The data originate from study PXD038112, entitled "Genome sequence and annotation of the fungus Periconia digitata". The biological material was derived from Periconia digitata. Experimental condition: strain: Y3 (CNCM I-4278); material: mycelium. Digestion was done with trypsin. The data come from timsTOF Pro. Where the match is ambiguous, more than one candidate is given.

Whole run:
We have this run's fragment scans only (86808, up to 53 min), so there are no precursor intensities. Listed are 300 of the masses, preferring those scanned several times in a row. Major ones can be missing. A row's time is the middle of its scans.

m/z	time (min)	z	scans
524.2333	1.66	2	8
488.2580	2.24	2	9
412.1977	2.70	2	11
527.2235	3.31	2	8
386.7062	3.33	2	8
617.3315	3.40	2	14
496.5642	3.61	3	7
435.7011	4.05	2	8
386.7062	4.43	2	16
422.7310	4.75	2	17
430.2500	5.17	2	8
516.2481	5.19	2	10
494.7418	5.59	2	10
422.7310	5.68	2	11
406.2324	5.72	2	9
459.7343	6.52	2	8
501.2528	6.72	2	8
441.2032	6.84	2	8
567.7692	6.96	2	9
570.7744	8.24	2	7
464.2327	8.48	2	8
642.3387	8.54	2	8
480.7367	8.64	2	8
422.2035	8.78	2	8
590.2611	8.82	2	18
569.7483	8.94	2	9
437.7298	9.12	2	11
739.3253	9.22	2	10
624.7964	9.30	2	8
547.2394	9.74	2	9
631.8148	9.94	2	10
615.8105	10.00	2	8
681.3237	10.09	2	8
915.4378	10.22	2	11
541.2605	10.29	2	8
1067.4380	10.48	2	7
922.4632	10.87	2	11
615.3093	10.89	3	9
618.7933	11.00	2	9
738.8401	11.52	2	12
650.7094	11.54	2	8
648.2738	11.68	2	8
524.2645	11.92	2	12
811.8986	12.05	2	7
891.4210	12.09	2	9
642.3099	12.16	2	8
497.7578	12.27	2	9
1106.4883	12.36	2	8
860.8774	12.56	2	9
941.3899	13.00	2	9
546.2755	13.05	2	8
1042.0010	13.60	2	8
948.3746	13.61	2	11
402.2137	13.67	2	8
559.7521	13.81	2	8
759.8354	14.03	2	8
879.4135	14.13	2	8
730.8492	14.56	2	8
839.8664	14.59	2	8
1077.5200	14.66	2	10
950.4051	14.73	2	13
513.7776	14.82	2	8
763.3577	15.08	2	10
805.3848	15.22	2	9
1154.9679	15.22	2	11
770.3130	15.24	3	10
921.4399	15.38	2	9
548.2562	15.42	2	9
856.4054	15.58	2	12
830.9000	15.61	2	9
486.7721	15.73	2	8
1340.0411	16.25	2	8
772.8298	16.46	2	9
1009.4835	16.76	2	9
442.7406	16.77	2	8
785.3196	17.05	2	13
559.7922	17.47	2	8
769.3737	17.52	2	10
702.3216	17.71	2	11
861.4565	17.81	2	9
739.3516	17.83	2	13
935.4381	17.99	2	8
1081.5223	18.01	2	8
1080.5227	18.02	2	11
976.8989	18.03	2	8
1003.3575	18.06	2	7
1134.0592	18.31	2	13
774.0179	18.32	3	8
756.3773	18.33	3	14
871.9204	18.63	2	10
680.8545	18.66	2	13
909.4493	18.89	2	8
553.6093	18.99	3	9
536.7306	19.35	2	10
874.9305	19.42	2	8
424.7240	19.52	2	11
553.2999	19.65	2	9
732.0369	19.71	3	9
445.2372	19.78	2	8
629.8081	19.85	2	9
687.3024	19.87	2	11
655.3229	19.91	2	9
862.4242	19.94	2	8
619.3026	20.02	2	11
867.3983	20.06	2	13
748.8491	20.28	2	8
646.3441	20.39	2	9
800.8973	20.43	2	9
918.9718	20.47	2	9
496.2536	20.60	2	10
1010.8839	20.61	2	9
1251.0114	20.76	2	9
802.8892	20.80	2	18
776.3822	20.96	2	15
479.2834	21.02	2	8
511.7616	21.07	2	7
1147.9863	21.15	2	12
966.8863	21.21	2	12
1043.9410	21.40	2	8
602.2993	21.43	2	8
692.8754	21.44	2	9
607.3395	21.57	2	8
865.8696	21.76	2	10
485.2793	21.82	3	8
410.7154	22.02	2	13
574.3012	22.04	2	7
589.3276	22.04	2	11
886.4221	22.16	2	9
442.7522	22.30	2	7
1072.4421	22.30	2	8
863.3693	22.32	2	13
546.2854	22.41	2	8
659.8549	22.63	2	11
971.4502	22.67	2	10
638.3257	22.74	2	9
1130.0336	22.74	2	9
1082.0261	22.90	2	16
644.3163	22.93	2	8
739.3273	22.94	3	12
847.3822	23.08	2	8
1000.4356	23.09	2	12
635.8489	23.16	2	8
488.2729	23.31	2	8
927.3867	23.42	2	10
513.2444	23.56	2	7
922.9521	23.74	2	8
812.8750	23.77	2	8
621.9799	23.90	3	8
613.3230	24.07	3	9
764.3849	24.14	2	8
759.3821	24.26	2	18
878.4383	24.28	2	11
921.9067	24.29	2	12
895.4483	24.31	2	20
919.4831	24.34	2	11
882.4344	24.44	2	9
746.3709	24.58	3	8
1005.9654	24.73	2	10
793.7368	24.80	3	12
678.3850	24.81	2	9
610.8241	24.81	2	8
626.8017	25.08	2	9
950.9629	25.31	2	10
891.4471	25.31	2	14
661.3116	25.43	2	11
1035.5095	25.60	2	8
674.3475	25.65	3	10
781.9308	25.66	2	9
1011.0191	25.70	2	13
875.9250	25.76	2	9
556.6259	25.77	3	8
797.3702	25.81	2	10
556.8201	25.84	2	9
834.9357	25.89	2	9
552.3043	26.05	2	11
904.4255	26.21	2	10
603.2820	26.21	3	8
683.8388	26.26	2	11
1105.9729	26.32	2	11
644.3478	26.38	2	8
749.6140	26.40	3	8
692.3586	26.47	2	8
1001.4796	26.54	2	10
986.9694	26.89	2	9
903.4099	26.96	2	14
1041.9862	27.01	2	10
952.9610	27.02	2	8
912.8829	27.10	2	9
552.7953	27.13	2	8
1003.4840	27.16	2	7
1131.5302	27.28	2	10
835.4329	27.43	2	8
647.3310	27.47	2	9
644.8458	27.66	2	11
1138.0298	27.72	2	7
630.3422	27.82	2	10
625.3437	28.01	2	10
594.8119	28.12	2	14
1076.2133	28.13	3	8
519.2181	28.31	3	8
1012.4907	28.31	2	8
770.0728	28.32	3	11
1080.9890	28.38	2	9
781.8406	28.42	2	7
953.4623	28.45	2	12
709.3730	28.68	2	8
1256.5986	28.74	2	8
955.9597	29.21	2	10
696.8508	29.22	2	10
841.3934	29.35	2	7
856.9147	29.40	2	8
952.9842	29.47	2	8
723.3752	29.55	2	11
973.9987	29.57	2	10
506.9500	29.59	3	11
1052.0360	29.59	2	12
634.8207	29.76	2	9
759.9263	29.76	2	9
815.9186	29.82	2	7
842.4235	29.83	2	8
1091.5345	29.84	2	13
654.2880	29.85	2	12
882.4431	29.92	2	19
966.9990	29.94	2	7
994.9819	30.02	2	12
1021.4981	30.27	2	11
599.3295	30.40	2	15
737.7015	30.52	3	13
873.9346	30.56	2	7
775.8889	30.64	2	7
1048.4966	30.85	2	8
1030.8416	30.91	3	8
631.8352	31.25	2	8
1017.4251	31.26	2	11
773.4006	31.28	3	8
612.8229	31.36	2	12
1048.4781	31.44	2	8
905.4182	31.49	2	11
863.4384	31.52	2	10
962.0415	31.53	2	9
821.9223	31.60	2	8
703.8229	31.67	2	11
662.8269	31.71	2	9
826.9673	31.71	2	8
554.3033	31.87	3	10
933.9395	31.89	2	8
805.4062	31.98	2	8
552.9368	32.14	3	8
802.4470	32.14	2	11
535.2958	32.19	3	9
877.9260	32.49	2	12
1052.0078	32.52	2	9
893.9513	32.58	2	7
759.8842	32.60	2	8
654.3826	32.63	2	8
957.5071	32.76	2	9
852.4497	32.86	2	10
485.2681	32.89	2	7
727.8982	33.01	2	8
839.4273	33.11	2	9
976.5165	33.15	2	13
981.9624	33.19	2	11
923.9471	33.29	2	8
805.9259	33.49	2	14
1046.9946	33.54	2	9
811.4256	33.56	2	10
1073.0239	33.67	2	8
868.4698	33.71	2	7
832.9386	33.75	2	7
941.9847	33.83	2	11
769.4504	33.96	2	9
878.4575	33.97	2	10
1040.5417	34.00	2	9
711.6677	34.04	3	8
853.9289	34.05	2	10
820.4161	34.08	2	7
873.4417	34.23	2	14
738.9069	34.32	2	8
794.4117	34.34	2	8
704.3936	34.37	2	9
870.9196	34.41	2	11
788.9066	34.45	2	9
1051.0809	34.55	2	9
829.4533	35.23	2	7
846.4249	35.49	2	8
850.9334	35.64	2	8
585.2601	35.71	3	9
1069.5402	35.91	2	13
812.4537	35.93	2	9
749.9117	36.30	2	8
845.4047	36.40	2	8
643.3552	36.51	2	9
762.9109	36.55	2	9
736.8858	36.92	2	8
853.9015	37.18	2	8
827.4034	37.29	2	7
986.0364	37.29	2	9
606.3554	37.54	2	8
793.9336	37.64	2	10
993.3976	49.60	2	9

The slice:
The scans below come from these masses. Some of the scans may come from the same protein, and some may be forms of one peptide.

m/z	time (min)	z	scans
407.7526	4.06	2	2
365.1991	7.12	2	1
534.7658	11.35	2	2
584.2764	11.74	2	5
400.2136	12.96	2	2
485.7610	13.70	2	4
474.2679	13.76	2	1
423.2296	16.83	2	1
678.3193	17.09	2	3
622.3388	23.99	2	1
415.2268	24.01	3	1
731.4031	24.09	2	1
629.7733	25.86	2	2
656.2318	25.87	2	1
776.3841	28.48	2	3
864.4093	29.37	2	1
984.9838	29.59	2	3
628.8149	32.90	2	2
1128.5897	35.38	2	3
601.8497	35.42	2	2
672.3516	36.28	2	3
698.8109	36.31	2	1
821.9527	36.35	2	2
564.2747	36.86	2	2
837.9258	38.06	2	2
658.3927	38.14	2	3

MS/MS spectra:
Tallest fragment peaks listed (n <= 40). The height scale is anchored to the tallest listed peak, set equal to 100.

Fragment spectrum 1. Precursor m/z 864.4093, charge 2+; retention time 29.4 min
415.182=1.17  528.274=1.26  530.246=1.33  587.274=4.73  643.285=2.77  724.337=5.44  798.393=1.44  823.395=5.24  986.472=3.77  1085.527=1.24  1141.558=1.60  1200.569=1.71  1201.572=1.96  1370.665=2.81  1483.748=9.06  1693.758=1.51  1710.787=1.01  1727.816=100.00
Peptide matches: {"DELGLDVYVHGEPER": "99%"}
Source protein: 5-methyltetrahydropteroyltriglutamate--homocysteine S-methyltransferase (PDIGIT_LOCUS11456, A0A9W4XNT2)
Assignments: 1727.816 = p+ | 1483.748 = y13+ | 724.337 = y6+ | 823.395 = y7+ | 587.274 = y5+ | 986.472 = y8+ | 1370.665 = y12+ | 643.285 = b6+ | 1201.572 = y10+ iso1 | 1200.569 = y10+ | 1141.558 = b10+ | 798.393 = y14-NH3++ | 528.274 = b5+ | 1085.527 = y9+ | 415.182 = b4+

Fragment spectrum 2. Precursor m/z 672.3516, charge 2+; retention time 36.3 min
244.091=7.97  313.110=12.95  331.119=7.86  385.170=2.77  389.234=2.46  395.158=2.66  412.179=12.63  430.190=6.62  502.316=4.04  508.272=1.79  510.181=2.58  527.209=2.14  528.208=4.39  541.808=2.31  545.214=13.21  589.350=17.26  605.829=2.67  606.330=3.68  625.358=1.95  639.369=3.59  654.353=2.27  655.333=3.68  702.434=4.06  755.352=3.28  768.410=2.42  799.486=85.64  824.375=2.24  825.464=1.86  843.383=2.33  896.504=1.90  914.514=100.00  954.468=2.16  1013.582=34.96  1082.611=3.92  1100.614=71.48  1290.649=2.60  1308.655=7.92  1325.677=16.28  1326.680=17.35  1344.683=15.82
Peptide matches: {"DQSVDPISLLEK": "99%"}
Source protein: 5-methyltetrahydropteroyltriglutamate--homocysteine S-methyltransferase (PDIGIT_LOCUS11456, A0A9W4XNT2)
Assignments: 914.514 = y8+ | 799.486 = y7+ | 1100.614 = y10+ | 1013.582 = y9+ | 589.350 = y5+ | 545.214 = b5+ | 313.110 = b3-H2O+ | 412.179 = b4-H2O+ | 244.091 = b2+ | 331.119 = b3+ | 430.190 = b4+ | 702.434 = y6+ | 502.316 = y4+ | 1082.611 = y10-H2O+ | 606.330 = y11-NH3++ | 755.352 = b7+ | 605.829 = y11-H2O++ | 389.234 = y3+ | 541.808 = y10-H2O++ | 824.375 = b8-H2O+ | 527.209 = b5-H2O+ | 896.504 = y8-H2O+

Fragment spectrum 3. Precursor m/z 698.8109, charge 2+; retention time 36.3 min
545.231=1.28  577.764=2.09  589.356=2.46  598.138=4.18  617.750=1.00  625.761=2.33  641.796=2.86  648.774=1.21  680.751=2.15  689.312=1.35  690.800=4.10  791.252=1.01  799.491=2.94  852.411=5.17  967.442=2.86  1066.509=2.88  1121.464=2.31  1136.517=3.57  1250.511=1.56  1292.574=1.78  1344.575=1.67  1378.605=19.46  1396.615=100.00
Peptide matches: {"DQSVDPISLLEK plus an iron(III) ion in place of three protons (+52.911 Da), site not determined": "40%"}
Source protein: 5-methyltetrahydropteroyltriglutamate--homocysteine S-methyltransferase (PDIGIT_LOCUS11456, A0A9W4XNT2), if the peptide is right
Assignments: 1396.615 = p+ | 598.138 = b5+ | 1136.517 = y10-NH3+ | 799.491 = y7+ | 1066.509 = y9+ | 967.442 = y8+ | 589.356 = y5+ | 1121.464 = b10+ | 1250.511 = b11+ | 791.252 = b7-NH3+

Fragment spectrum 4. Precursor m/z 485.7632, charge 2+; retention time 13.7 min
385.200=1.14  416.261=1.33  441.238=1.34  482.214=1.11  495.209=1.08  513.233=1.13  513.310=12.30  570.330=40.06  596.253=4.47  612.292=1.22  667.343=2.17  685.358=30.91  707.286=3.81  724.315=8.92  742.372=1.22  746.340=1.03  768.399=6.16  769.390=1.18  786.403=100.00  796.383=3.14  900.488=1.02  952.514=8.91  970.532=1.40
Peptide matches: {"AITDGPAAVR": "99%"}
Source protein: 5-methyltetrahydropteroyltriglutamate--homocysteine S-methyltransferase (PDIGIT_LOCUS11456, A0A9W4XNT2)
Assignments: 786.403 = y8+ | 570.330 = y6+ | 685.358 = y7+ | 513.310 = y5+ | 768.399 = y8-H2O+ | 667.343 = y7-H2O+ | 441.238 = y9-H2O++ | 416.261 = y4+

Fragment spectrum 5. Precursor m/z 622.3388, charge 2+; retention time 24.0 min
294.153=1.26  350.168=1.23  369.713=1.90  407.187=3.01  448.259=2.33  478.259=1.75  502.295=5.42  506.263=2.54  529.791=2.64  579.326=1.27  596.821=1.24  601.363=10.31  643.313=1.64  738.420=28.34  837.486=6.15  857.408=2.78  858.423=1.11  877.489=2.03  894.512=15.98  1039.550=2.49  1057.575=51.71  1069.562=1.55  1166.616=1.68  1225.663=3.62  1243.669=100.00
Peptide matches: {"SVYGVHVDLVR": "99%"}
Source protein: 5-methyltetrahydropteroyltriglutamate--homocysteine S-methyltransferase (PDIGIT_LOCUS11456, A0A9W4XNT2)
Assignments: 1243.669 = p+ | 1057.575 = y9+ | 738.420 = y6+ | 894.512 = y8+ | 601.363 = y5+ | 837.486 = y7+ | 502.295 = y4+ | 407.187 = b4+ | 857.408 = b8+ | 506.263 = b5+ | 1039.550 = y9-H2O+ | 877.489 = y8-NH3+ | 369.713 = y6++ | 478.259 = a5+ | 643.313 = b6+ | 1069.562 = b10+ | 294.153 = internal-GVH | 350.168 = b3+

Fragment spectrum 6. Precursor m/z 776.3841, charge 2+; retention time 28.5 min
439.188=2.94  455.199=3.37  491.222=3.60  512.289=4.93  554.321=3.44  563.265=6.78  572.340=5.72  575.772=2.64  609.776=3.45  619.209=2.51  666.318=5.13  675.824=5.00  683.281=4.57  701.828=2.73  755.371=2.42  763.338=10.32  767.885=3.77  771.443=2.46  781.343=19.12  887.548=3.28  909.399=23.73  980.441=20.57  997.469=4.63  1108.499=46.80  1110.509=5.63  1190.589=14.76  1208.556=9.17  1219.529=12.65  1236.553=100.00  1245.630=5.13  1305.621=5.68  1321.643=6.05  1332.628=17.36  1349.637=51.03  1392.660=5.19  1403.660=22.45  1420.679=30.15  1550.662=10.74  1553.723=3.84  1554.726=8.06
Peptide matches: {"DDVHQSVQAQQLAL": "99%"}
Source protein: 5-methyltetrahydropteroyltriglutamate--homocysteine S-methyltransferase (PDIGIT_LOCUS11456, A0A9W4XNT2)
Assignments: 1236.553 = b11+ | 1349.637 = b12+ | 1108.499 = b10+ | 1420.679 = b13+ | 909.399 = b8+ | 1403.660 = b13-NH3+ | 980.441 = b9+ | 781.343 = b7+ | 1332.628 = b12-NH3+ | 1219.529 = b11-NH3+ | 763.338 = b7-H2O+ | 1208.556 = a11+ | 1321.643 = a12+ | 572.340 = y5+ | 666.318 = b12-H2O++ | 767.885 = p-NH3++ | 609.776 = b11-H2O++ | 455.199 = b8++ | 701.828 = b13-H2O++ | 771.443 = y7+

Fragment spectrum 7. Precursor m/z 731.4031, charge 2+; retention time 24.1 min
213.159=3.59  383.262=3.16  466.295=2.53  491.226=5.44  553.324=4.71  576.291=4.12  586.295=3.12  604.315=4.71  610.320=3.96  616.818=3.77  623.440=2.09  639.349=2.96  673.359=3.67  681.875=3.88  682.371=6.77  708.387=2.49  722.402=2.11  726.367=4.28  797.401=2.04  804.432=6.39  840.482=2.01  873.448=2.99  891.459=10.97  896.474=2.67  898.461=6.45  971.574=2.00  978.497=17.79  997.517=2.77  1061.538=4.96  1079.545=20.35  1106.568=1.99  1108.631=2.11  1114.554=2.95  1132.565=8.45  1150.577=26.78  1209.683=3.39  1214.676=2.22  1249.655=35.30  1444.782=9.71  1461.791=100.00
Peptide matches: {"VLVATSSSLLHTPH": "99%"}
Source protein: 5-methyltetrahydropteroyltriglutamate--homocysteine S-methyltransferase (PDIGIT_LOCUS11456, A0A9W4XNT2)
Assignments: 1249.655 = y12+ | 1150.577 = y11+ | 1079.545 = y10+ | 978.497 = y9+ | 891.459 = y8+ | 1132.565 = y11-H2O+ | 804.432 = y7+ | 1061.538 = y10-H2O+ | 553.324 = b6-H2O+ | 604.315 = y5+ | 681.875 = y13++ | 213.159 = b2+ | 1209.683 = b12+ | 383.262 = b4+ | 873.448 = y8-H2O+ | 466.295 = b5-H2O+ | 722.402 = p-H2O++ | 1108.631 = b11+ | 840.482 = b9-H2O+ | 971.574 = b10+

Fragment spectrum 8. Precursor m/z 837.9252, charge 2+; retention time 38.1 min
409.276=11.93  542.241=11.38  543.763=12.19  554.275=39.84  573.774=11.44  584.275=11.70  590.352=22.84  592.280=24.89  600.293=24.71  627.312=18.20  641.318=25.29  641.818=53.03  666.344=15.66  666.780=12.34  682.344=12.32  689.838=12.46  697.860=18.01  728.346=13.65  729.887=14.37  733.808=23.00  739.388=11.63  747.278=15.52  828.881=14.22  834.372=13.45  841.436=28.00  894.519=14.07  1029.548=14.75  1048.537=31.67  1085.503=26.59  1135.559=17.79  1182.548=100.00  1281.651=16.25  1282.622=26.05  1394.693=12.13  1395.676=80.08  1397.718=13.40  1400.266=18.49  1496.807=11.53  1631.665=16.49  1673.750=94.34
Peptide matches: {"AAGAETVQIDEPVLVY": "90%"}
Source protein: 5-methyltetrahydropteroyltriglutamate--homocysteine S-methyltransferase (PDIGIT_LOCUS11456, A0A9W4XNT2)
Assignments: 1182.548 = b12+ | 841.436 = b9+ | 1085.503 = b11+ | 600.293 = b7+ | 590.352 = y5+ | 1281.651 = b13+ | 728.346 = b8+ | 1394.693 = b14+ | 409.276 = internal-PVLV

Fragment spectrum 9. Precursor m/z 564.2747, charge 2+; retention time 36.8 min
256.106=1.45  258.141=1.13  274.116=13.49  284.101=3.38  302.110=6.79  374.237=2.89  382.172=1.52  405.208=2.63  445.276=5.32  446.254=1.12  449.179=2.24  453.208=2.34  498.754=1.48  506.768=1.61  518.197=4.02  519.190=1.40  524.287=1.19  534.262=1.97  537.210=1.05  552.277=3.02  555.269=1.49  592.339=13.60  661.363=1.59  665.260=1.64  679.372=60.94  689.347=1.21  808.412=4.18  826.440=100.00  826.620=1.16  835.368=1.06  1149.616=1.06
Peptide matches: {"DWFSFAVQK": "99%"}
Source protein: 5-methyltetrahydropteroyltriglutamate--homocysteine S-methyltransferase (PDIGIT_LOCUS11456, A0A9W4XNT2)
Assignments: 826.440 = y7+ | 679.372 = y6+ | 592.339 = y5+ | 274.116 = a2+ | 302.110 = b2+ | 445.276 = y4+ | 518.197 = b4-H2O+ | 284.101 = b2-H2O+ | 374.237 = y3+ | 405.208 = y7-NH3++ | 453.208 = internal-FSFA | 449.179 = b3+ | 665.260 = b5-H2O+ | 506.768 = y8++ | 661.363 = y6-H2O+ | 382.172 = internal-FSF | 555.269 = p-H2O++ | 258.141 = y2-NH3+ | 835.368 = b7-H2O+

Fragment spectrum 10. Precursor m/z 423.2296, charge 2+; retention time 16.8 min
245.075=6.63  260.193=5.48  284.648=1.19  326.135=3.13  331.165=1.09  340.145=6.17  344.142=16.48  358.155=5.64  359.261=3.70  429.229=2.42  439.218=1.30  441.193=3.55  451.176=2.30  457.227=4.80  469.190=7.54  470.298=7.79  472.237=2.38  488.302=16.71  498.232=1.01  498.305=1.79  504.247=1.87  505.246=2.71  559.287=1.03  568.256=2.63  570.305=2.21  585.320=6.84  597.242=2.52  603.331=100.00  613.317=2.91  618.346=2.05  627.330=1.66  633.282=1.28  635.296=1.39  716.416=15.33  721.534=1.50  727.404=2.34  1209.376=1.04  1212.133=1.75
Peptide matches: {"EIDEVIK": "99%"}
Source protein: 5-methyltetrahydropteroyltriglutamate--homocysteine S-methyltransferase (PDIGIT_LOCUS11456, A0A9W4XNT2)
Assignments: 603.331 = y5+ | 488.302 = y4+ | 344.142 = internal-DEV | 716.416 = y6+ | 470.298 = y4-H2O+ | 469.190 = b4-H2O+ | 585.320 = y5-H2O+ | 245.075 = internal-DE | 340.145 = b3-H2O+ | 358.155 = b3+ | 260.193 = y2+ | 457.227 = internal-IDEV | 359.261 = y3+ | 568.256 = b5-H2O+

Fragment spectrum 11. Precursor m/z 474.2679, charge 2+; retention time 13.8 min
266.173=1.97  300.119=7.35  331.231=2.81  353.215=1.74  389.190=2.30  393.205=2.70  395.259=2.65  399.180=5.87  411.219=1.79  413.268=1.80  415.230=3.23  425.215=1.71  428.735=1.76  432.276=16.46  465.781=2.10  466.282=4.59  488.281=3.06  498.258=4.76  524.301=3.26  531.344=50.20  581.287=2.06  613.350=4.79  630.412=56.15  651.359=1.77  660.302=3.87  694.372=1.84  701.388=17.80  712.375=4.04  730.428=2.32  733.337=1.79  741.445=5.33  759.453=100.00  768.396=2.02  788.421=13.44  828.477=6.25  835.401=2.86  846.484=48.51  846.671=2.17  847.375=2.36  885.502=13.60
Peptide matches: {"TSEVVTIAK": "99%"}
Source protein: 5-methyltetrahydropteroyltriglutamate--homocysteine S-methyltransferase (PDIGIT_LOCUS11456, A0A9W4XNT2)
Assignments: 759.453 = y7+ | 630.412 = y6+ | 531.344 = y5+ | 846.484 = y8+ | 432.276 = y4+ | 300.119 = b3-H2O+ | 828.477 = y8-H2O+ | 399.180 = b4-H2O+ | 741.445 = y7-H2O+ | 712.375 = b7-H2O+ | 415.230 = y8-NH3++ | 331.231 = y3+ | 266.173 = y5++ | 413.268 = internal-VVTI

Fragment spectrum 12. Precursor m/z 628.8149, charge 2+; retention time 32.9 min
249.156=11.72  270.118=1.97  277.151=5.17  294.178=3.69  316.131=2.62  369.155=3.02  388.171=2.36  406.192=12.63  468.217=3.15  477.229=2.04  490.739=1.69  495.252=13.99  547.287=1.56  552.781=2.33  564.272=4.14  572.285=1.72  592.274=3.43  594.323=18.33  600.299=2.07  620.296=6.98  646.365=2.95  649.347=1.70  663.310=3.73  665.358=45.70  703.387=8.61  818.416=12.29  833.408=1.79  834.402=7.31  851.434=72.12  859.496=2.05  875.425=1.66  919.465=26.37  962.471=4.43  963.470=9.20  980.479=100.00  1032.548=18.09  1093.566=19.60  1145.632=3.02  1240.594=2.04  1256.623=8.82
Peptide matches: {"YLEWAVNSFK": "99%"}
Source protein: 5-methyltetrahydropteroyltriglutamate--homocysteine S-methyltransferase (PDIGIT_LOCUS11456, A0A9W4XNT2)
Assignments: 980.479 = y8+ | 851.434 = y7+ | 665.358 = y6+ | 1093.566 = y9+ | 594.323 = y5+ | 495.252 = y4+ | 406.192 = b3+ | 249.156 = a2+ | 963.470 = b8+ | 1256.623 = p+ | 834.402 = y7-NH3+ | 620.296 = p-NH3++ | 277.151 = b2+ | 962.471 = y8-H2O+ | 663.310 = b5+ | 294.178 = y2+ | 592.274 = b4+ | 490.739 = y8++ | 547.287 = y9++

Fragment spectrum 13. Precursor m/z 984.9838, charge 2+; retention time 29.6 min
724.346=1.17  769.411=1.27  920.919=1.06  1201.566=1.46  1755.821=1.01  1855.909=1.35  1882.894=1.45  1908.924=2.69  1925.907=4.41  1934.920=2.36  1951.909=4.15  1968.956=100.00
Peptide matches: {"IQDELGLDVYVHGEPER": "60%"}
Source protein: 5-methyltetrahydropteroyltriglutamate--homocysteine S-methyltransferase (PDIGIT_LOCUS11456, A0A9W4XNT2), if the peptide is right
Assignments: 1968.956 = p+ | 1855.909 = y16+ | 769.411 = b7+ | 724.346 = y6+

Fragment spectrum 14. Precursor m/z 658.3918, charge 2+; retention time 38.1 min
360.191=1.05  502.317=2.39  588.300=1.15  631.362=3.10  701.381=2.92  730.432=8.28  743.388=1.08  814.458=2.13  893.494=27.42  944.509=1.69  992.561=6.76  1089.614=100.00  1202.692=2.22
Peptide matches: {"LLPVYVELLEK": "99%"}
Source protein: 5-methyltetrahydropteroyltriglutamate--homocysteine S-methyltransferase (PDIGIT_LOCUS11456, A0A9W4XNT2)
Assignments: 1089.614 = y9+ | 893.494 = y7+ | 730.432 = y6+ | 992.561 = y8+ | 631.362 = y5+ | 701.381 = internal-PVYVEL | 502.317 = y4+ | 1202.692 = y10+ | 814.458 = b7+ | 588.300 = internal-PVYVE | 360.191 = internal-PVY

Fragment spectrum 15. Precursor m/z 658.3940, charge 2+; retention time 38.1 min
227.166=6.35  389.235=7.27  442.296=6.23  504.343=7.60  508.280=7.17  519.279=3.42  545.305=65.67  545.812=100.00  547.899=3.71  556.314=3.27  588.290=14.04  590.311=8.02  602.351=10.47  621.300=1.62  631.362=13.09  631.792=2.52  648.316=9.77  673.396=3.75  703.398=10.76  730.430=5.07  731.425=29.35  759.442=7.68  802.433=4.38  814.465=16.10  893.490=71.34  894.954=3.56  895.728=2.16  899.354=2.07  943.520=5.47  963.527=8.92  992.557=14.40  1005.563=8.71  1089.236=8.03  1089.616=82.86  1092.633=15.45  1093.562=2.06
The same precursor as scan 14 and at about the same time. Shared peaks include scan 14's b7+, y5+, y6+, y7+, y8+ and y9+.
Peptide matches: {"LLPVYVELLEK": "99%"}
Source protein: 5-methyltetrahydropteroyltriglutamate--homocysteine S-methyltransferase (PDIGIT_LOCUS11456, A0A9W4XNT2)
Assignments: 1089.616 = y9+ | 893.490 = y7+ | 545.305 = y9++ | 814.465 = b7+ | 992.557 = y8+ | 631.362 = y5+ | 389.235 = y3+ | 730.430 = y6+

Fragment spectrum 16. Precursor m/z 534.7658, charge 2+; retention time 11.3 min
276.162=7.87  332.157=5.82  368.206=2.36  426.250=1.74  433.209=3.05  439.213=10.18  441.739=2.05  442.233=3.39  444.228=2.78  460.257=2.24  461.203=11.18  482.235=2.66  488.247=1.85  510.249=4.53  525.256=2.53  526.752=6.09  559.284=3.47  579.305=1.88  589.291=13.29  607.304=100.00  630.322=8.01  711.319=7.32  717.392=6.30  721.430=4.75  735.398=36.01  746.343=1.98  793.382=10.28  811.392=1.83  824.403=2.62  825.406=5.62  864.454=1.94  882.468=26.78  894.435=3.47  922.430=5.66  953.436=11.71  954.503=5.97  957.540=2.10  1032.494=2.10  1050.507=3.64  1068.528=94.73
Peptide matches: {"DAFKPAYEK": "99%"}
Source protein: 5-methyltetrahydropteroyltriglutamate--homocysteine S-methyltransferase (PDIGIT_LOCUS11456, A0A9W4XNT2)
Assignments: 607.304 = y5+ | 1068.528 = p+ | 735.398 = y6+ | 882.468 = y7+ | 589.291 = y5-H2O+ | 461.203 = internal-PAYE | 793.382 = b7+ | 439.213 = y3+ | 630.322 = b6+ | 717.392 = y6-H2O+ | 332.157 = internal-PAY | 922.430 = b8+ | 510.249 = y4+ | 894.435 = a8+ | 559.284 = b5+ | 444.228 = b4-H2O+ | 368.206 = y6++ | 441.739 = y7++ | 864.454 = y7-H2O+

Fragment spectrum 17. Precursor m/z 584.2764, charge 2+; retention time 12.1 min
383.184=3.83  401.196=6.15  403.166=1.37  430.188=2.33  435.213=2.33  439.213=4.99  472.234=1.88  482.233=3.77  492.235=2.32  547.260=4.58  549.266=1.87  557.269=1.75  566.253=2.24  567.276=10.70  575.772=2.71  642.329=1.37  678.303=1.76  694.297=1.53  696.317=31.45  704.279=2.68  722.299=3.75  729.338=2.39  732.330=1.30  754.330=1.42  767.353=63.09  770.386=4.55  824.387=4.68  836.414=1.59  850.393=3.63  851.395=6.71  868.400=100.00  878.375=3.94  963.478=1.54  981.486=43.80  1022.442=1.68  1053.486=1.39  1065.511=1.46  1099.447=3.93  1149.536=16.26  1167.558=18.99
Peptide matches: {"GEITAEQYEK": "99%"}
Source protein: 5-methyltetrahydropteroyltriglutamate--homocysteine S-methyltransferase (PDIGIT_LOCUS11456, A0A9W4XNT2)
Assignments: 868.400 = y7+ | 767.353 = y6+ | 981.486 = y8+ | 696.317 = y5+ | 567.276 = y4+ | 401.196 = b4+ | 439.213 = y3+ | 547.260 = y9-NH3++ | 383.184 = b4-H2O+ | 482.233 = y8-H2O++ | 850.393 = y7-H2O+ | 575.772 = p-NH3++ | 729.338 = b7+ | 430.188 = internal-TAEQ | 472.234 = b5+ | 549.266 = y4-H2O+ | 678.303 = y5-H2O+ | 963.478 = y8-H2O+

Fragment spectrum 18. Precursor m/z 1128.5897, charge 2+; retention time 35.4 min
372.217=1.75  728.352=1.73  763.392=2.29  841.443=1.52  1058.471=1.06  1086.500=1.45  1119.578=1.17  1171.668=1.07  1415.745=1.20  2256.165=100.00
Relative to scan 8, the neutral mass is about 581.33 Da heavier. The peaks in common include scan 8's b8+ and b9+. Moved by the same mass: that scan's y5+ to 1171.668 (y10+ here).
Peptide matches: {"AAGAETVQIDEPVLVYDIPQK": "90%"}
Source protein: 5-methyltetrahydropteroyltriglutamate--homocysteine S-methyltransferase (PDIGIT_LOCUS11456, A0A9W4XNT2)
Assignments: 2256.165 = p+ | 763.392 = y6+ | 372.217 = y3+ | 728.352 = b8+ | 841.443 = b9+ | 1415.745 = y12+ | 1119.578 = p-H2O++ | 1171.668 = y10+

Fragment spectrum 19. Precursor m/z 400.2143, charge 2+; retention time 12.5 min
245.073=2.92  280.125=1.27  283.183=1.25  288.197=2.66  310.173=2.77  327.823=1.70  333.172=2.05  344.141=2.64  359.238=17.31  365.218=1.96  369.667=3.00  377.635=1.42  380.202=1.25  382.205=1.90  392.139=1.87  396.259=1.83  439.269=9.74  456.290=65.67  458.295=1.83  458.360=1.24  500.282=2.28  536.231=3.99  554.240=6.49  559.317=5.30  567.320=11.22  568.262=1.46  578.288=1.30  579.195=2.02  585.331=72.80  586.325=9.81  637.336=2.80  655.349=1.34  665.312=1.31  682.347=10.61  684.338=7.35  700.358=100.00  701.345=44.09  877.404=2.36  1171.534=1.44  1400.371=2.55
Peptide matches: {"VDEPALR": "99%"}
Source protein: 5-methyltetrahydropteroyltriglutamate--homocysteine S-methyltransferase (PDIGIT_LOCUS11456, A0A9W4XNT2)
Assignments: 700.358 = y6+ | 585.331 = y5+ | 456.290 = y4+ | 359.238 = y3+ | 567.320 = y5-H2O+ | 682.347 = y6-H2O+ | 245.073 = internal-DE | 344.141 = b3+

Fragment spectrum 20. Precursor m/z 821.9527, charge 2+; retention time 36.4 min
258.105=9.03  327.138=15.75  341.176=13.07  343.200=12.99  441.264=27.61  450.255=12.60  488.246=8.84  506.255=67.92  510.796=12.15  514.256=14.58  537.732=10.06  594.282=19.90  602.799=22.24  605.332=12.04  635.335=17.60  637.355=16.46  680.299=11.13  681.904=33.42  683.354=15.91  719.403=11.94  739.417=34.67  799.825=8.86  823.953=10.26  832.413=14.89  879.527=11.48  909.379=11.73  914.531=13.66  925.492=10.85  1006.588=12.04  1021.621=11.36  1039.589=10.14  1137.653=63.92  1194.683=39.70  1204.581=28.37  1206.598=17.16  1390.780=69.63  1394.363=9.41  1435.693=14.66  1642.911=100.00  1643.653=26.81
Peptide matches: {"EAGITTRPVLVGPVSF": "99%"}
Source protein: 5-methyltetrahydropteroyltriglutamate--homocysteine S-methyltransferase (PDIGIT_LOCUS11456, A0A9W4XNT2)
Assignments: 1642.911 = p+ | 1390.780 = b14+ | 506.255 = y5+ | 1137.653 = b11+ | 1194.683 = b12+ | 739.417 = b15++ | 637.355 = b13-H2O++ | 914.531 = y9+ | 510.796 = b10-H2O++ | 605.332 = y6+ | 925.492 = b9+ | 258.105 = b3+ | 488.246 = y5-H2O+

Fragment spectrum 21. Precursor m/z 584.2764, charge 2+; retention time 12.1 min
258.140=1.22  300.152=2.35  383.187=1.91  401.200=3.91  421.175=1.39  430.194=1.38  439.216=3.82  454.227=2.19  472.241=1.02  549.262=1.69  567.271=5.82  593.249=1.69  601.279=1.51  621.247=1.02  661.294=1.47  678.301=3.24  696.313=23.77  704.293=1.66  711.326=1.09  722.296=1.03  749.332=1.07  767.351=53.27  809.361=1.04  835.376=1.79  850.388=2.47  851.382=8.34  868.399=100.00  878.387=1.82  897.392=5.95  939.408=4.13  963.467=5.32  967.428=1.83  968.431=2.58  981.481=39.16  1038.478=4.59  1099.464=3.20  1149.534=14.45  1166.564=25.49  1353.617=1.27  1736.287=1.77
Same precursor as scan 17 and at about the same time. The peaks in common include scan 17's b4+, b5+, y3+, y4+, y5+, y6+, y7+ and y8+.
Peptide matches: {"GEITAEQYEK": "99%"}
Source protein: 5-methyltetrahydropteroyltriglutamate--homocysteine S-methyltransferase (PDIGIT_LOCUS11456, A0A9W4XNT2)
Assignments: 868.399 = y7+ | 767.351 = y6+ | 981.481 = y8+ | 696.313 = y5+ | 567.271 = y4+ | 963.467 = y8-H2O+ | 401.200 = b4+ | 439.216 = y3+ | 678.301 = y5-H2O+ | 850.388 = y7-H2O+ | 300.152 = b3+ | 454.227 = b5-H2O+ | 383.187 = b4-H2O+ | 549.262 = y4-H2O+ | 601.279 = b6+ | 258.140 = y2-H2O+ | 711.326 = b7-H2O+ | 472.241 = b5+

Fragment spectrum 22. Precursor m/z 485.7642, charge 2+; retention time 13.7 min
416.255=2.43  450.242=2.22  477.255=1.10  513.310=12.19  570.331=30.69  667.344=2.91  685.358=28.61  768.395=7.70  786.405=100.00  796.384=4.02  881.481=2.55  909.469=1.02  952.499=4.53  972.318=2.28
Same precursor as scan 4 and at about the same time. The peaks in common include scan 4's y4+, y5+, y6+, y7+ and y8+.
Peptide matches: {"AITDGPAAVR": "99%"}
Source protein: 5-methyltetrahydropteroyltriglutamate--homocysteine S-methyltransferase (PDIGIT_LOCUS11456, A0A9W4XNT2)
Assignments: 786.405 = y8+ | 570.331 = y6+ | 685.358 = y7+ | 513.310 = y5+ | 768.395 = y8-H2O+ | 667.344 = y7-H2O+ | 881.481 = y9-H2O+ | 416.255 = y4+ | 450.242 = y9++ | 477.255 = p-NH3++

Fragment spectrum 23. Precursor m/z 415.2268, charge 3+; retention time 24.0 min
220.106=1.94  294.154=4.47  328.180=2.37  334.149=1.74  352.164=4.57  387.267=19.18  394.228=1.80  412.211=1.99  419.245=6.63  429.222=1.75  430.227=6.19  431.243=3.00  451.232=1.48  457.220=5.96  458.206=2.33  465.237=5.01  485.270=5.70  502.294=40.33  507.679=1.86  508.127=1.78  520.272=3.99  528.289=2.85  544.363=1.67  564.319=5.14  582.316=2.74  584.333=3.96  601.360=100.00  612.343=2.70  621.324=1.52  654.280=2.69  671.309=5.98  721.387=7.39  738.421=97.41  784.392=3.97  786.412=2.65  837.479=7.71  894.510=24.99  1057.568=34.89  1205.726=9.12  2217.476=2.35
Same neutral mass as scan 5, in a different charge state and at about the same time. The peaks in common include that scan's y4+, y5+, y6+, y7+, y8+ and y9+.
Peptide matches: {"SVYGVHVDLVR": "99%"}
Source protein: 5-methyltetrahydropteroyltriglutamate--homocysteine S-methyltransferase (PDIGIT_LOCUS11456, A0A9W4XNT2)
Assignments: 601.360 = y5+ | 738.421 = y6+ | 502.294 = y4+ | 1057.568 = y9+ | 894.510 = y8+ | 387.267 = y3+ | 837.479 = y7+ | 721.387 = y6-NH3+ | 419.245 = y7++ | 485.270 = y4-NH3+ | 465.237 = internal-HVDL | 294.154 = internal-GVH | 584.333 = y5-NH3+

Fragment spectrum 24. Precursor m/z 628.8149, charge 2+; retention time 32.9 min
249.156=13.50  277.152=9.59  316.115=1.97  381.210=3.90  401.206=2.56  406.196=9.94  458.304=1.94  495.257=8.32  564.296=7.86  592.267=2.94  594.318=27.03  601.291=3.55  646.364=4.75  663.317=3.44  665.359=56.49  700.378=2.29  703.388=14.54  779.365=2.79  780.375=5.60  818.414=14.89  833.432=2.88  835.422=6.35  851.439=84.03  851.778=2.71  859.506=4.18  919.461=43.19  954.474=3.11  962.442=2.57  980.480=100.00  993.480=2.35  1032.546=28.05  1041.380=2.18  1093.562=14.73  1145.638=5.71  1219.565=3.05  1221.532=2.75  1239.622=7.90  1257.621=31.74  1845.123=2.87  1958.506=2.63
The same precursor as scan 12 and at about the same time. The peaks in common include scan 12's b4+, b5+, y4+, y5+, y6+, y7+, y8+ and y9+.
Peptide matches: {"YLEWAVNSFK": "99%"}
Source protein: 5-methyltetrahydropteroyltriglutamate--homocysteine S-methyltransferase (PDIGIT_LOCUS11456, A0A9W4XNT2)
Assignments: 980.480 = y8+ | 851.439 = y7+ | 665.359 = y6+ | 594.318 = y5+ | 1093.562 = y9+ | 249.156 = a2+ | 406.196 = b3+ | 277.152 = b2+ | 495.257 = y4+ | 381.210 = y3+ | 663.317 = b5+ | 592.267 = b4+ | 833.432 = y7-H2O+

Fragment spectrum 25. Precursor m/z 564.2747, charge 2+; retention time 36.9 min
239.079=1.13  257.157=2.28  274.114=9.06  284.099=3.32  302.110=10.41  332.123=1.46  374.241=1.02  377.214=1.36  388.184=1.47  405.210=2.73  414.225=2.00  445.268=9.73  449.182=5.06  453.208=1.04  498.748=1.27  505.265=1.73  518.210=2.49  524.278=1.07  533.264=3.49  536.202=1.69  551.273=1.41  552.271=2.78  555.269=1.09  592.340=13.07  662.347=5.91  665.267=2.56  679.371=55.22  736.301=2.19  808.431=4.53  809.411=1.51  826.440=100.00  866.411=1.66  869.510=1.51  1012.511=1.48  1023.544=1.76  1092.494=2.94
Same precursor as scan 9 and at about the same time. Recurring here: that scan's b2+, b3+, y3+, y4+, y5+, y6+ and y7+.
Peptide matches: {"DWFSFAVQK": "99%"}
Source protein: 5-methyltetrahydropteroyltriglutamate--homocysteine S-methyltransferase (PDIGIT_LOCUS11456, A0A9W4XNT2)
Assignments: 826.440 = y7+ | 679.371 = y6+ | 592.340 = y5+ | 302.110 = b2+ | 445.268 = y4+ | 274.114 = a2+ | 662.347 = y6-NH3+ | 449.182 = b3+ | 808.431 = y7-H2O+ | 284.099 = b2-H2O+ | 405.210 = y7-NH3++ | 665.267 = b5-H2O+ | 518.210 = b4-H2O+ | 257.157 = y2-H2O+ | 736.301 = b6-H2O+ | 536.202 = b4+ | 809.411 = y7-NH3+ | 1012.511 = y8+ | 555.269 = p-H2O++ | 453.208 = internal-FSFA | 374.241 = y3+

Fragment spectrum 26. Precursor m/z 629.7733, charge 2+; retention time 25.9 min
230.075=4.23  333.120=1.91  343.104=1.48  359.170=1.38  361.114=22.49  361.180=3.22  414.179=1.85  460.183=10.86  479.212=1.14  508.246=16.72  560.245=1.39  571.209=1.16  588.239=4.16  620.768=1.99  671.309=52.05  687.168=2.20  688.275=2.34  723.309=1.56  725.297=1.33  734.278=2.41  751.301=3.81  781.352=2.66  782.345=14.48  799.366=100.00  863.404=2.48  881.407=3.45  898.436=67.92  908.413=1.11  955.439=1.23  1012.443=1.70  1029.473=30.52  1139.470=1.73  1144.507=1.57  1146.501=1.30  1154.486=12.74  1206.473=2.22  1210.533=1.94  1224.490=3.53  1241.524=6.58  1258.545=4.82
Peptide matches: {"NDMVQYFGER": "99%"}
Source protein: 5-methyltetrahydropteroyltriglutamate--homocysteine S-methyltransferase (PDIGIT_LOCUS11456, A0A9W4XNT2)
Assignments: 799.366 = y6+ | 898.436 = y7+ | 671.309 = y5+ | 1029.473 = y8+ | 361.114 = b3+ | 508.246 = y4+ | 782.345 = y6-NH3+ | 460.183 = b4+ | 1258.545 = p+ | 230.075 = b2+ | 588.239 = b5+ | 751.301 = b6+ | 881.407 = y7-NH3+ | 361.180 = y3+ | 781.352 = y6-H2O+ | 734.278 = b6-NH3+ | 620.768 = p-H2O++ | 333.120 = a3+ | 1012.443 = y8-NH3+ | 1144.507 = y9+ | 723.309 = a6+ | 343.104 = b3-H2O+ | 560.245 = a5+ | 359.170 = internal-MVQ | 571.209 = b5-NH3+

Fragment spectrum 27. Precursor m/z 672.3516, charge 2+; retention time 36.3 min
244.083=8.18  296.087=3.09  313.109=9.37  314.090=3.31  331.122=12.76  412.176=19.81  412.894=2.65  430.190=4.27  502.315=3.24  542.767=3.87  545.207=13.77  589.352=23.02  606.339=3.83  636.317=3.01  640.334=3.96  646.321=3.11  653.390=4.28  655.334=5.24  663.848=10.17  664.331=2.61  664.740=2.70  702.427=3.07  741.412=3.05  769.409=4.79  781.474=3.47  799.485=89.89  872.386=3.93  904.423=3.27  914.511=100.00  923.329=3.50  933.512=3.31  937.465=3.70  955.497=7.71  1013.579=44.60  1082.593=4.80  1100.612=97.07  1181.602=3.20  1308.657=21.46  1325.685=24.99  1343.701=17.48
Same precursor as scan 2 and at about the same time. Recurring here: that scan's b4+, y4+, y5+, y6+, y7+, y8+, y9+ and y10+.
Peptide matches: {"DQSVDPISLLEK": "99%"}
Source protein: 5-methyltetrahydropteroyltriglutamate--homocysteine S-methyltransferase (PDIGIT_LOCUS11456, A0A9W4XNT2)
Assignments: 914.511 = y8+ | 1100.612 = y10+ | 799.485 = y7+ | 1013.579 = y9+ | 589.352 = y5+ | 412.176 = b4-H2O+ | 1343.701 = p+ | 331.122 = b3+ | 313.109 = b3-H2O+ | 1082.593 = y10-H2O+ | 430.190 = b4+ | 781.474 = y7-H2O+ | 502.315 = y4+ | 702.427 = y6+

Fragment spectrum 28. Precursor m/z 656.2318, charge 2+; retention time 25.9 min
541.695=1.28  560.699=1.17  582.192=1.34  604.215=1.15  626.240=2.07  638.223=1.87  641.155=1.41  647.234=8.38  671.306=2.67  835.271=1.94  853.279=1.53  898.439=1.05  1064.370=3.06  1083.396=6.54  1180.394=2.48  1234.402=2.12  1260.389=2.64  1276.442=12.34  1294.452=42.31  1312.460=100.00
Peptide matches: {"NDMVQYFGER and an iron(III) ion in place of three protons (+52.911 Da), position not fixed by the fragments": "40%"}
Source protein: 5-methyltetrahydropteroyltriglutamate--homocysteine S-methyltransferase (PDIGIT_LOCUS11456, A0A9W4XNT2), if the peptide is right
Assignments: 647.234 = p-H2O++ | 671.306 = y5+ | 1180.394 = y9-NH3+ | 641.155 = b5+ | 898.439 = y7+

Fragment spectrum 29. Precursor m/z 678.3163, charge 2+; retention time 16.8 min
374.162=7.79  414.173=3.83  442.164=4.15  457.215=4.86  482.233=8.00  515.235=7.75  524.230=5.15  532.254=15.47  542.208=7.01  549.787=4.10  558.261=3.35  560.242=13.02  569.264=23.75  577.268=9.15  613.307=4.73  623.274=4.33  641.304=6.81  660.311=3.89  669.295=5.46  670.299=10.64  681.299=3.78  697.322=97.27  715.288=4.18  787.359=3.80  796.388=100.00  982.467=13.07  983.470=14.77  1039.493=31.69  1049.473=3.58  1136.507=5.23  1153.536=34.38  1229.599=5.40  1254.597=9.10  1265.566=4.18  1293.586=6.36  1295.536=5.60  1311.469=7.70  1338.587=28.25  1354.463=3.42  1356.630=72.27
Peptide matches: {"TTNGWVQSYGSR": "99%"}
Source protein: 5-methyltetrahydropteroyltriglutamate--homocysteine S-methyltransferase (PDIGIT_LOCUS11456, A0A9W4XNT2)
Assignments: 796.388 = y7+ | 697.322 = y6+ | 1153.536 = y10+ | 1039.493 = y9+ | 569.264 = y5+ | 983.470 = y8+ iso1 | 982.467 = y8+ | 560.242 = b5+ | 577.268 = y10++ | 482.233 = y4+ | 374.162 = b4+ | 641.304 = b6-H2O+ | 1136.507 = y10-NH3+ | 457.215 = internal-NGWV

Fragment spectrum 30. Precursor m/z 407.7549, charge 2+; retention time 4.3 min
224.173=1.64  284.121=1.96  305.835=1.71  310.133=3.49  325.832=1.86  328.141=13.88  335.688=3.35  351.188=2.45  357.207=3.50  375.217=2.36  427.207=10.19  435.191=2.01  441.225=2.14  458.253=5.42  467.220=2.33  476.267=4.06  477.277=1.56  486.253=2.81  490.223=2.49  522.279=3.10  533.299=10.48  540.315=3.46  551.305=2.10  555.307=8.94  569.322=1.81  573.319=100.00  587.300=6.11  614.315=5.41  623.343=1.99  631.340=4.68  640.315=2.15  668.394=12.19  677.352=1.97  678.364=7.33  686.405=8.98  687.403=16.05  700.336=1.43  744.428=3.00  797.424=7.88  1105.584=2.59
Peptide matches: {"KLPTEVK": "99%"}
Source protein: 5-methyltetrahydropteroyltriglutamate--homocysteine S-methyltransferase (PDIGIT_LOCUS11456, A0A9W4XNT2)
Assignments: 573.319 = y5+ | 668.394 = b6+ | 686.405 = y6+ | 555.307 = y5-H2O+ | 458.253 = y4-H2O+ | 476.267 = y4+ | 357.207 = y3-H2O+ | 375.217 = y3+ | 551.305 = b5-H2O+ | 569.322 = b5+ | 224.173 = b2-H2O+

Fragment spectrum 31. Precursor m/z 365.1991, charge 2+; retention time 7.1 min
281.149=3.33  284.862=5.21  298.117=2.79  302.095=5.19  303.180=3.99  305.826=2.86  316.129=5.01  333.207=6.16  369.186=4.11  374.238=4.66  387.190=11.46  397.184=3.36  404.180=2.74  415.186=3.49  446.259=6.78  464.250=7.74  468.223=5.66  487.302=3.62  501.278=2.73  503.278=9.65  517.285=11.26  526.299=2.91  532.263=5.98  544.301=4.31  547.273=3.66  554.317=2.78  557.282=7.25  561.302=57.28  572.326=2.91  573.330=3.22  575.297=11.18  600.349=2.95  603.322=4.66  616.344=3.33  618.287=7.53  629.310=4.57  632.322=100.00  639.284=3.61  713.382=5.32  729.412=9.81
Peptide matches: {"PAPMSVK": "80%"}
Source protein: 5-methyltetrahydropteroyltriglutamate--homocysteine S-methyltransferase (PDIGIT_LOCUS11456, A0A9W4XNT2), if the peptide is right
Assignments: 561.302 = y5+ | 464.250 = y4+ | 333.207 = y3+ | 397.184 = b4+

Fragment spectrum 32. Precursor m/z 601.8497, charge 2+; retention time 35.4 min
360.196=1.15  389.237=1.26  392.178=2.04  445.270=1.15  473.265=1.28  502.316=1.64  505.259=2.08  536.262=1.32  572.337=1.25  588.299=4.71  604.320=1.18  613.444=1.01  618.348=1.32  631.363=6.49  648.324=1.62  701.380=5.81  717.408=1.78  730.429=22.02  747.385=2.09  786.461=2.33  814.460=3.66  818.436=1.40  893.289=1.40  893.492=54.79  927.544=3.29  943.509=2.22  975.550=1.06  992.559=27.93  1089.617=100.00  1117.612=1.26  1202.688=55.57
Against scan 14, the neutral mass is about 113.08 Da lighter. Shared peaks include scan 14's y4+, y5+, y6+, y7+, y8+ and y9+. Moved by the same mass: scan 14's b7+ to 701.380 (b6+ here).
Peptide matches: {"LPVYVELLEK": "99%"}
Source protein: 5-methyltetrahydropteroyltriglutamate--homocysteine S-methyltransferase (PDIGIT_LOCUS11456, A0A9W4XNT2)
Assignments: 1089.617 = y9+ | 1202.688 = p+ | 893.492 = y7+ | 992.559 = y8+ | 730.429 = y6+ | 631.363 = y5+ | 701.380 = b6+ | 588.299 = internal-PVYVE | 814.460 = b7+ | 927.544 = b8+ | 505.259 = internal-YVEL | 392.178 = internal-YVE | 502.316 = y4+ | 473.265 = b4+ | 389.237 = y3+ | 572.337 = b5+

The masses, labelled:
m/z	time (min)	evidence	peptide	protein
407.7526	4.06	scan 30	KLPTEVK	5-methyltetrahydropteroyltriglutamate--homocysteine S-methyltransferase (A0A9W4XNT2)
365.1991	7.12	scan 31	PAPMSVK (uncertain)	5-methyltetrahydropteroyltriglutamate--homocysteine S-methyltransferase (A0A9W4XNT2), if the peptide is right
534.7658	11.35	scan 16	DAFKPAYEK	5-methyltetrahydropteroyltriglutamate--homocysteine S-methyltransferase (A0A9W4XNT2)
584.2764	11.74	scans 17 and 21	GEITAEQYEK	5-methyltetrahydropteroyltriglutamate--homocysteine S-methyltransferase (A0A9W4XNT2)
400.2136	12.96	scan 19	VDEPALR	5-methyltetrahydropteroyltriglutamate--homocysteine S-methyltransferase (A0A9W4XNT2)
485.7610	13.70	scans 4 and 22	AITDGPAAVR	5-methyltetrahydropteroyltriglutamate--homocysteine S-methyltransferase (A0A9W4XNT2)
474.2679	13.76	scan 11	TSEVVTIAK	5-methyltetrahydropteroyltriglutamate--homocysteine S-methyltransferase (A0A9W4XNT2)
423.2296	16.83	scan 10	EIDEVIK	5-methyltetrahydropteroyltriglutamate--homocysteine S-methyltransferase (A0A9W4XNT2)
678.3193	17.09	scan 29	TTNGWVQSYGSR	5-methyltetrahydropteroyltriglutamate--homocysteine S-methyltransferase (A0A9W4XNT2)
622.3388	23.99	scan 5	SVYGVHVDLVR	5-methyltetrahydropteroyltriglutamate--homocysteine S-methyltransferase (A0A9W4XNT2)
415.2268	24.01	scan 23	SVYGVHVDLVR	5-methyltetrahydropteroyltriglutamate--homocysteine S-methyltransferase (A0A9W4XNT2)
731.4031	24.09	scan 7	VLVATSSSLLHTPH	5-methyltetrahydropteroyltriglutamate--homocysteine S-methyltransferase (A0A9W4XNT2)
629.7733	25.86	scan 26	NDMVQYFGER	5-methyltetrahydropteroyltriglutamate--homocysteine S-methyltransferase (A0A9W4XNT2)
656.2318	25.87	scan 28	NDMVQYFGER, carrying an iron(III) ion in place of three protons (+52.911 Da) at an undetermined site (only a guess)	5-methyltetrahydropteroyltriglutamate--homocysteine S-methyltransferase (A0A9W4XNT2), if the peptide is right
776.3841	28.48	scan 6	DDVHQSVQAQQLAL	5-methyltetrahydropteroyltriglutamate--homocysteine S-methyltransferase (A0A9W4XNT2)
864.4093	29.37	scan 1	DELGLDVYVHGEPER	5-methyltetrahydropteroyltriglutamate--homocysteine S-methyltransferase (A0A9W4XNT2)
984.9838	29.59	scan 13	IQDELGLDVYVHGEPER (uncertain)	5-methyltetrahydropteroyltriglutamate--homocysteine S-methyltransferase (A0A9W4XNT2), if the peptide is right
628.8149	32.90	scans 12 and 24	YLEWAVNSFK	5-methyltetrahydropteroyltriglutamate--homocysteine S-methyltransferase (A0A9W4XNT2)
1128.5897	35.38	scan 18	AAGAETVQIDEPVLVYDIPQK	5-methyltetrahydropteroyltriglutamate--homocysteine S-methyltransferase (A0A9W4XNT2)
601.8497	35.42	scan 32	LPVYVELLEK	5-methyltetrahydropteroyltriglutamate--homocysteine S-methyltransferase (A0A9W4XNT2)
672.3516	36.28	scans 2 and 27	DQSVDPISLLEK	5-methyltetrahydropteroyltriglutamate--homocysteine S-methyltransferase (A0A9W4XNT2)
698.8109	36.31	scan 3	DQSVDPISLLEK with an iron(III) ion in place of three protons (+52.911 Da); the site is not settled (only a guess)	5-methyltetrahydropteroyltriglutamate--homocysteine S-methyltransferase (A0A9W4XNT2), if the peptide is right
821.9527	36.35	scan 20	EAGITTRPVLVGPVSF	5-methyltetrahydropteroyltriglutamate--homocysteine S-methyltransferase (A0A9W4XNT2)
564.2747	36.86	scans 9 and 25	DWFSFAVQK	5-methyltetrahydropteroyltriglutamate--homocysteine S-methyltransferase (A0A9W4XNT2)
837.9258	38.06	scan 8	AAGAETVQIDEPVLVY	5-methyltetrahydropteroyltriglutamate--homocysteine S-methyltransferase (A0A9W4XNT2)
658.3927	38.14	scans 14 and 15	LLPVYVELLEK	5-methyltetrahydropteroyltriglutamate--homocysteine S-methyltransferase (A0A9W4XNT2)

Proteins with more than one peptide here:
- Scans 1, 2, 4, 5, 6, 7, 8, 9, 10, 11, 12, 14, 15, 16, 17, 18, 19, 20, 21, 22, 23, 24, 25, 26, 27, 29, 30 and 32: 21 peptides of 5-methyltetrahydropteroyltriglutamate--homocysteine S-methyltransferase (PDIGIT_LOCUS11456, A0A9W4XNT2). These scans cover residues 151-166, 175-197, 200-220, 223-231, 261-271, 323-336, 343-377, 459-468, 473-479, 482-506, 513-524, 575-588, 607-613 and 627-636 of its 766 residues. Scans 3, 13, 28 and 31 may belong here too.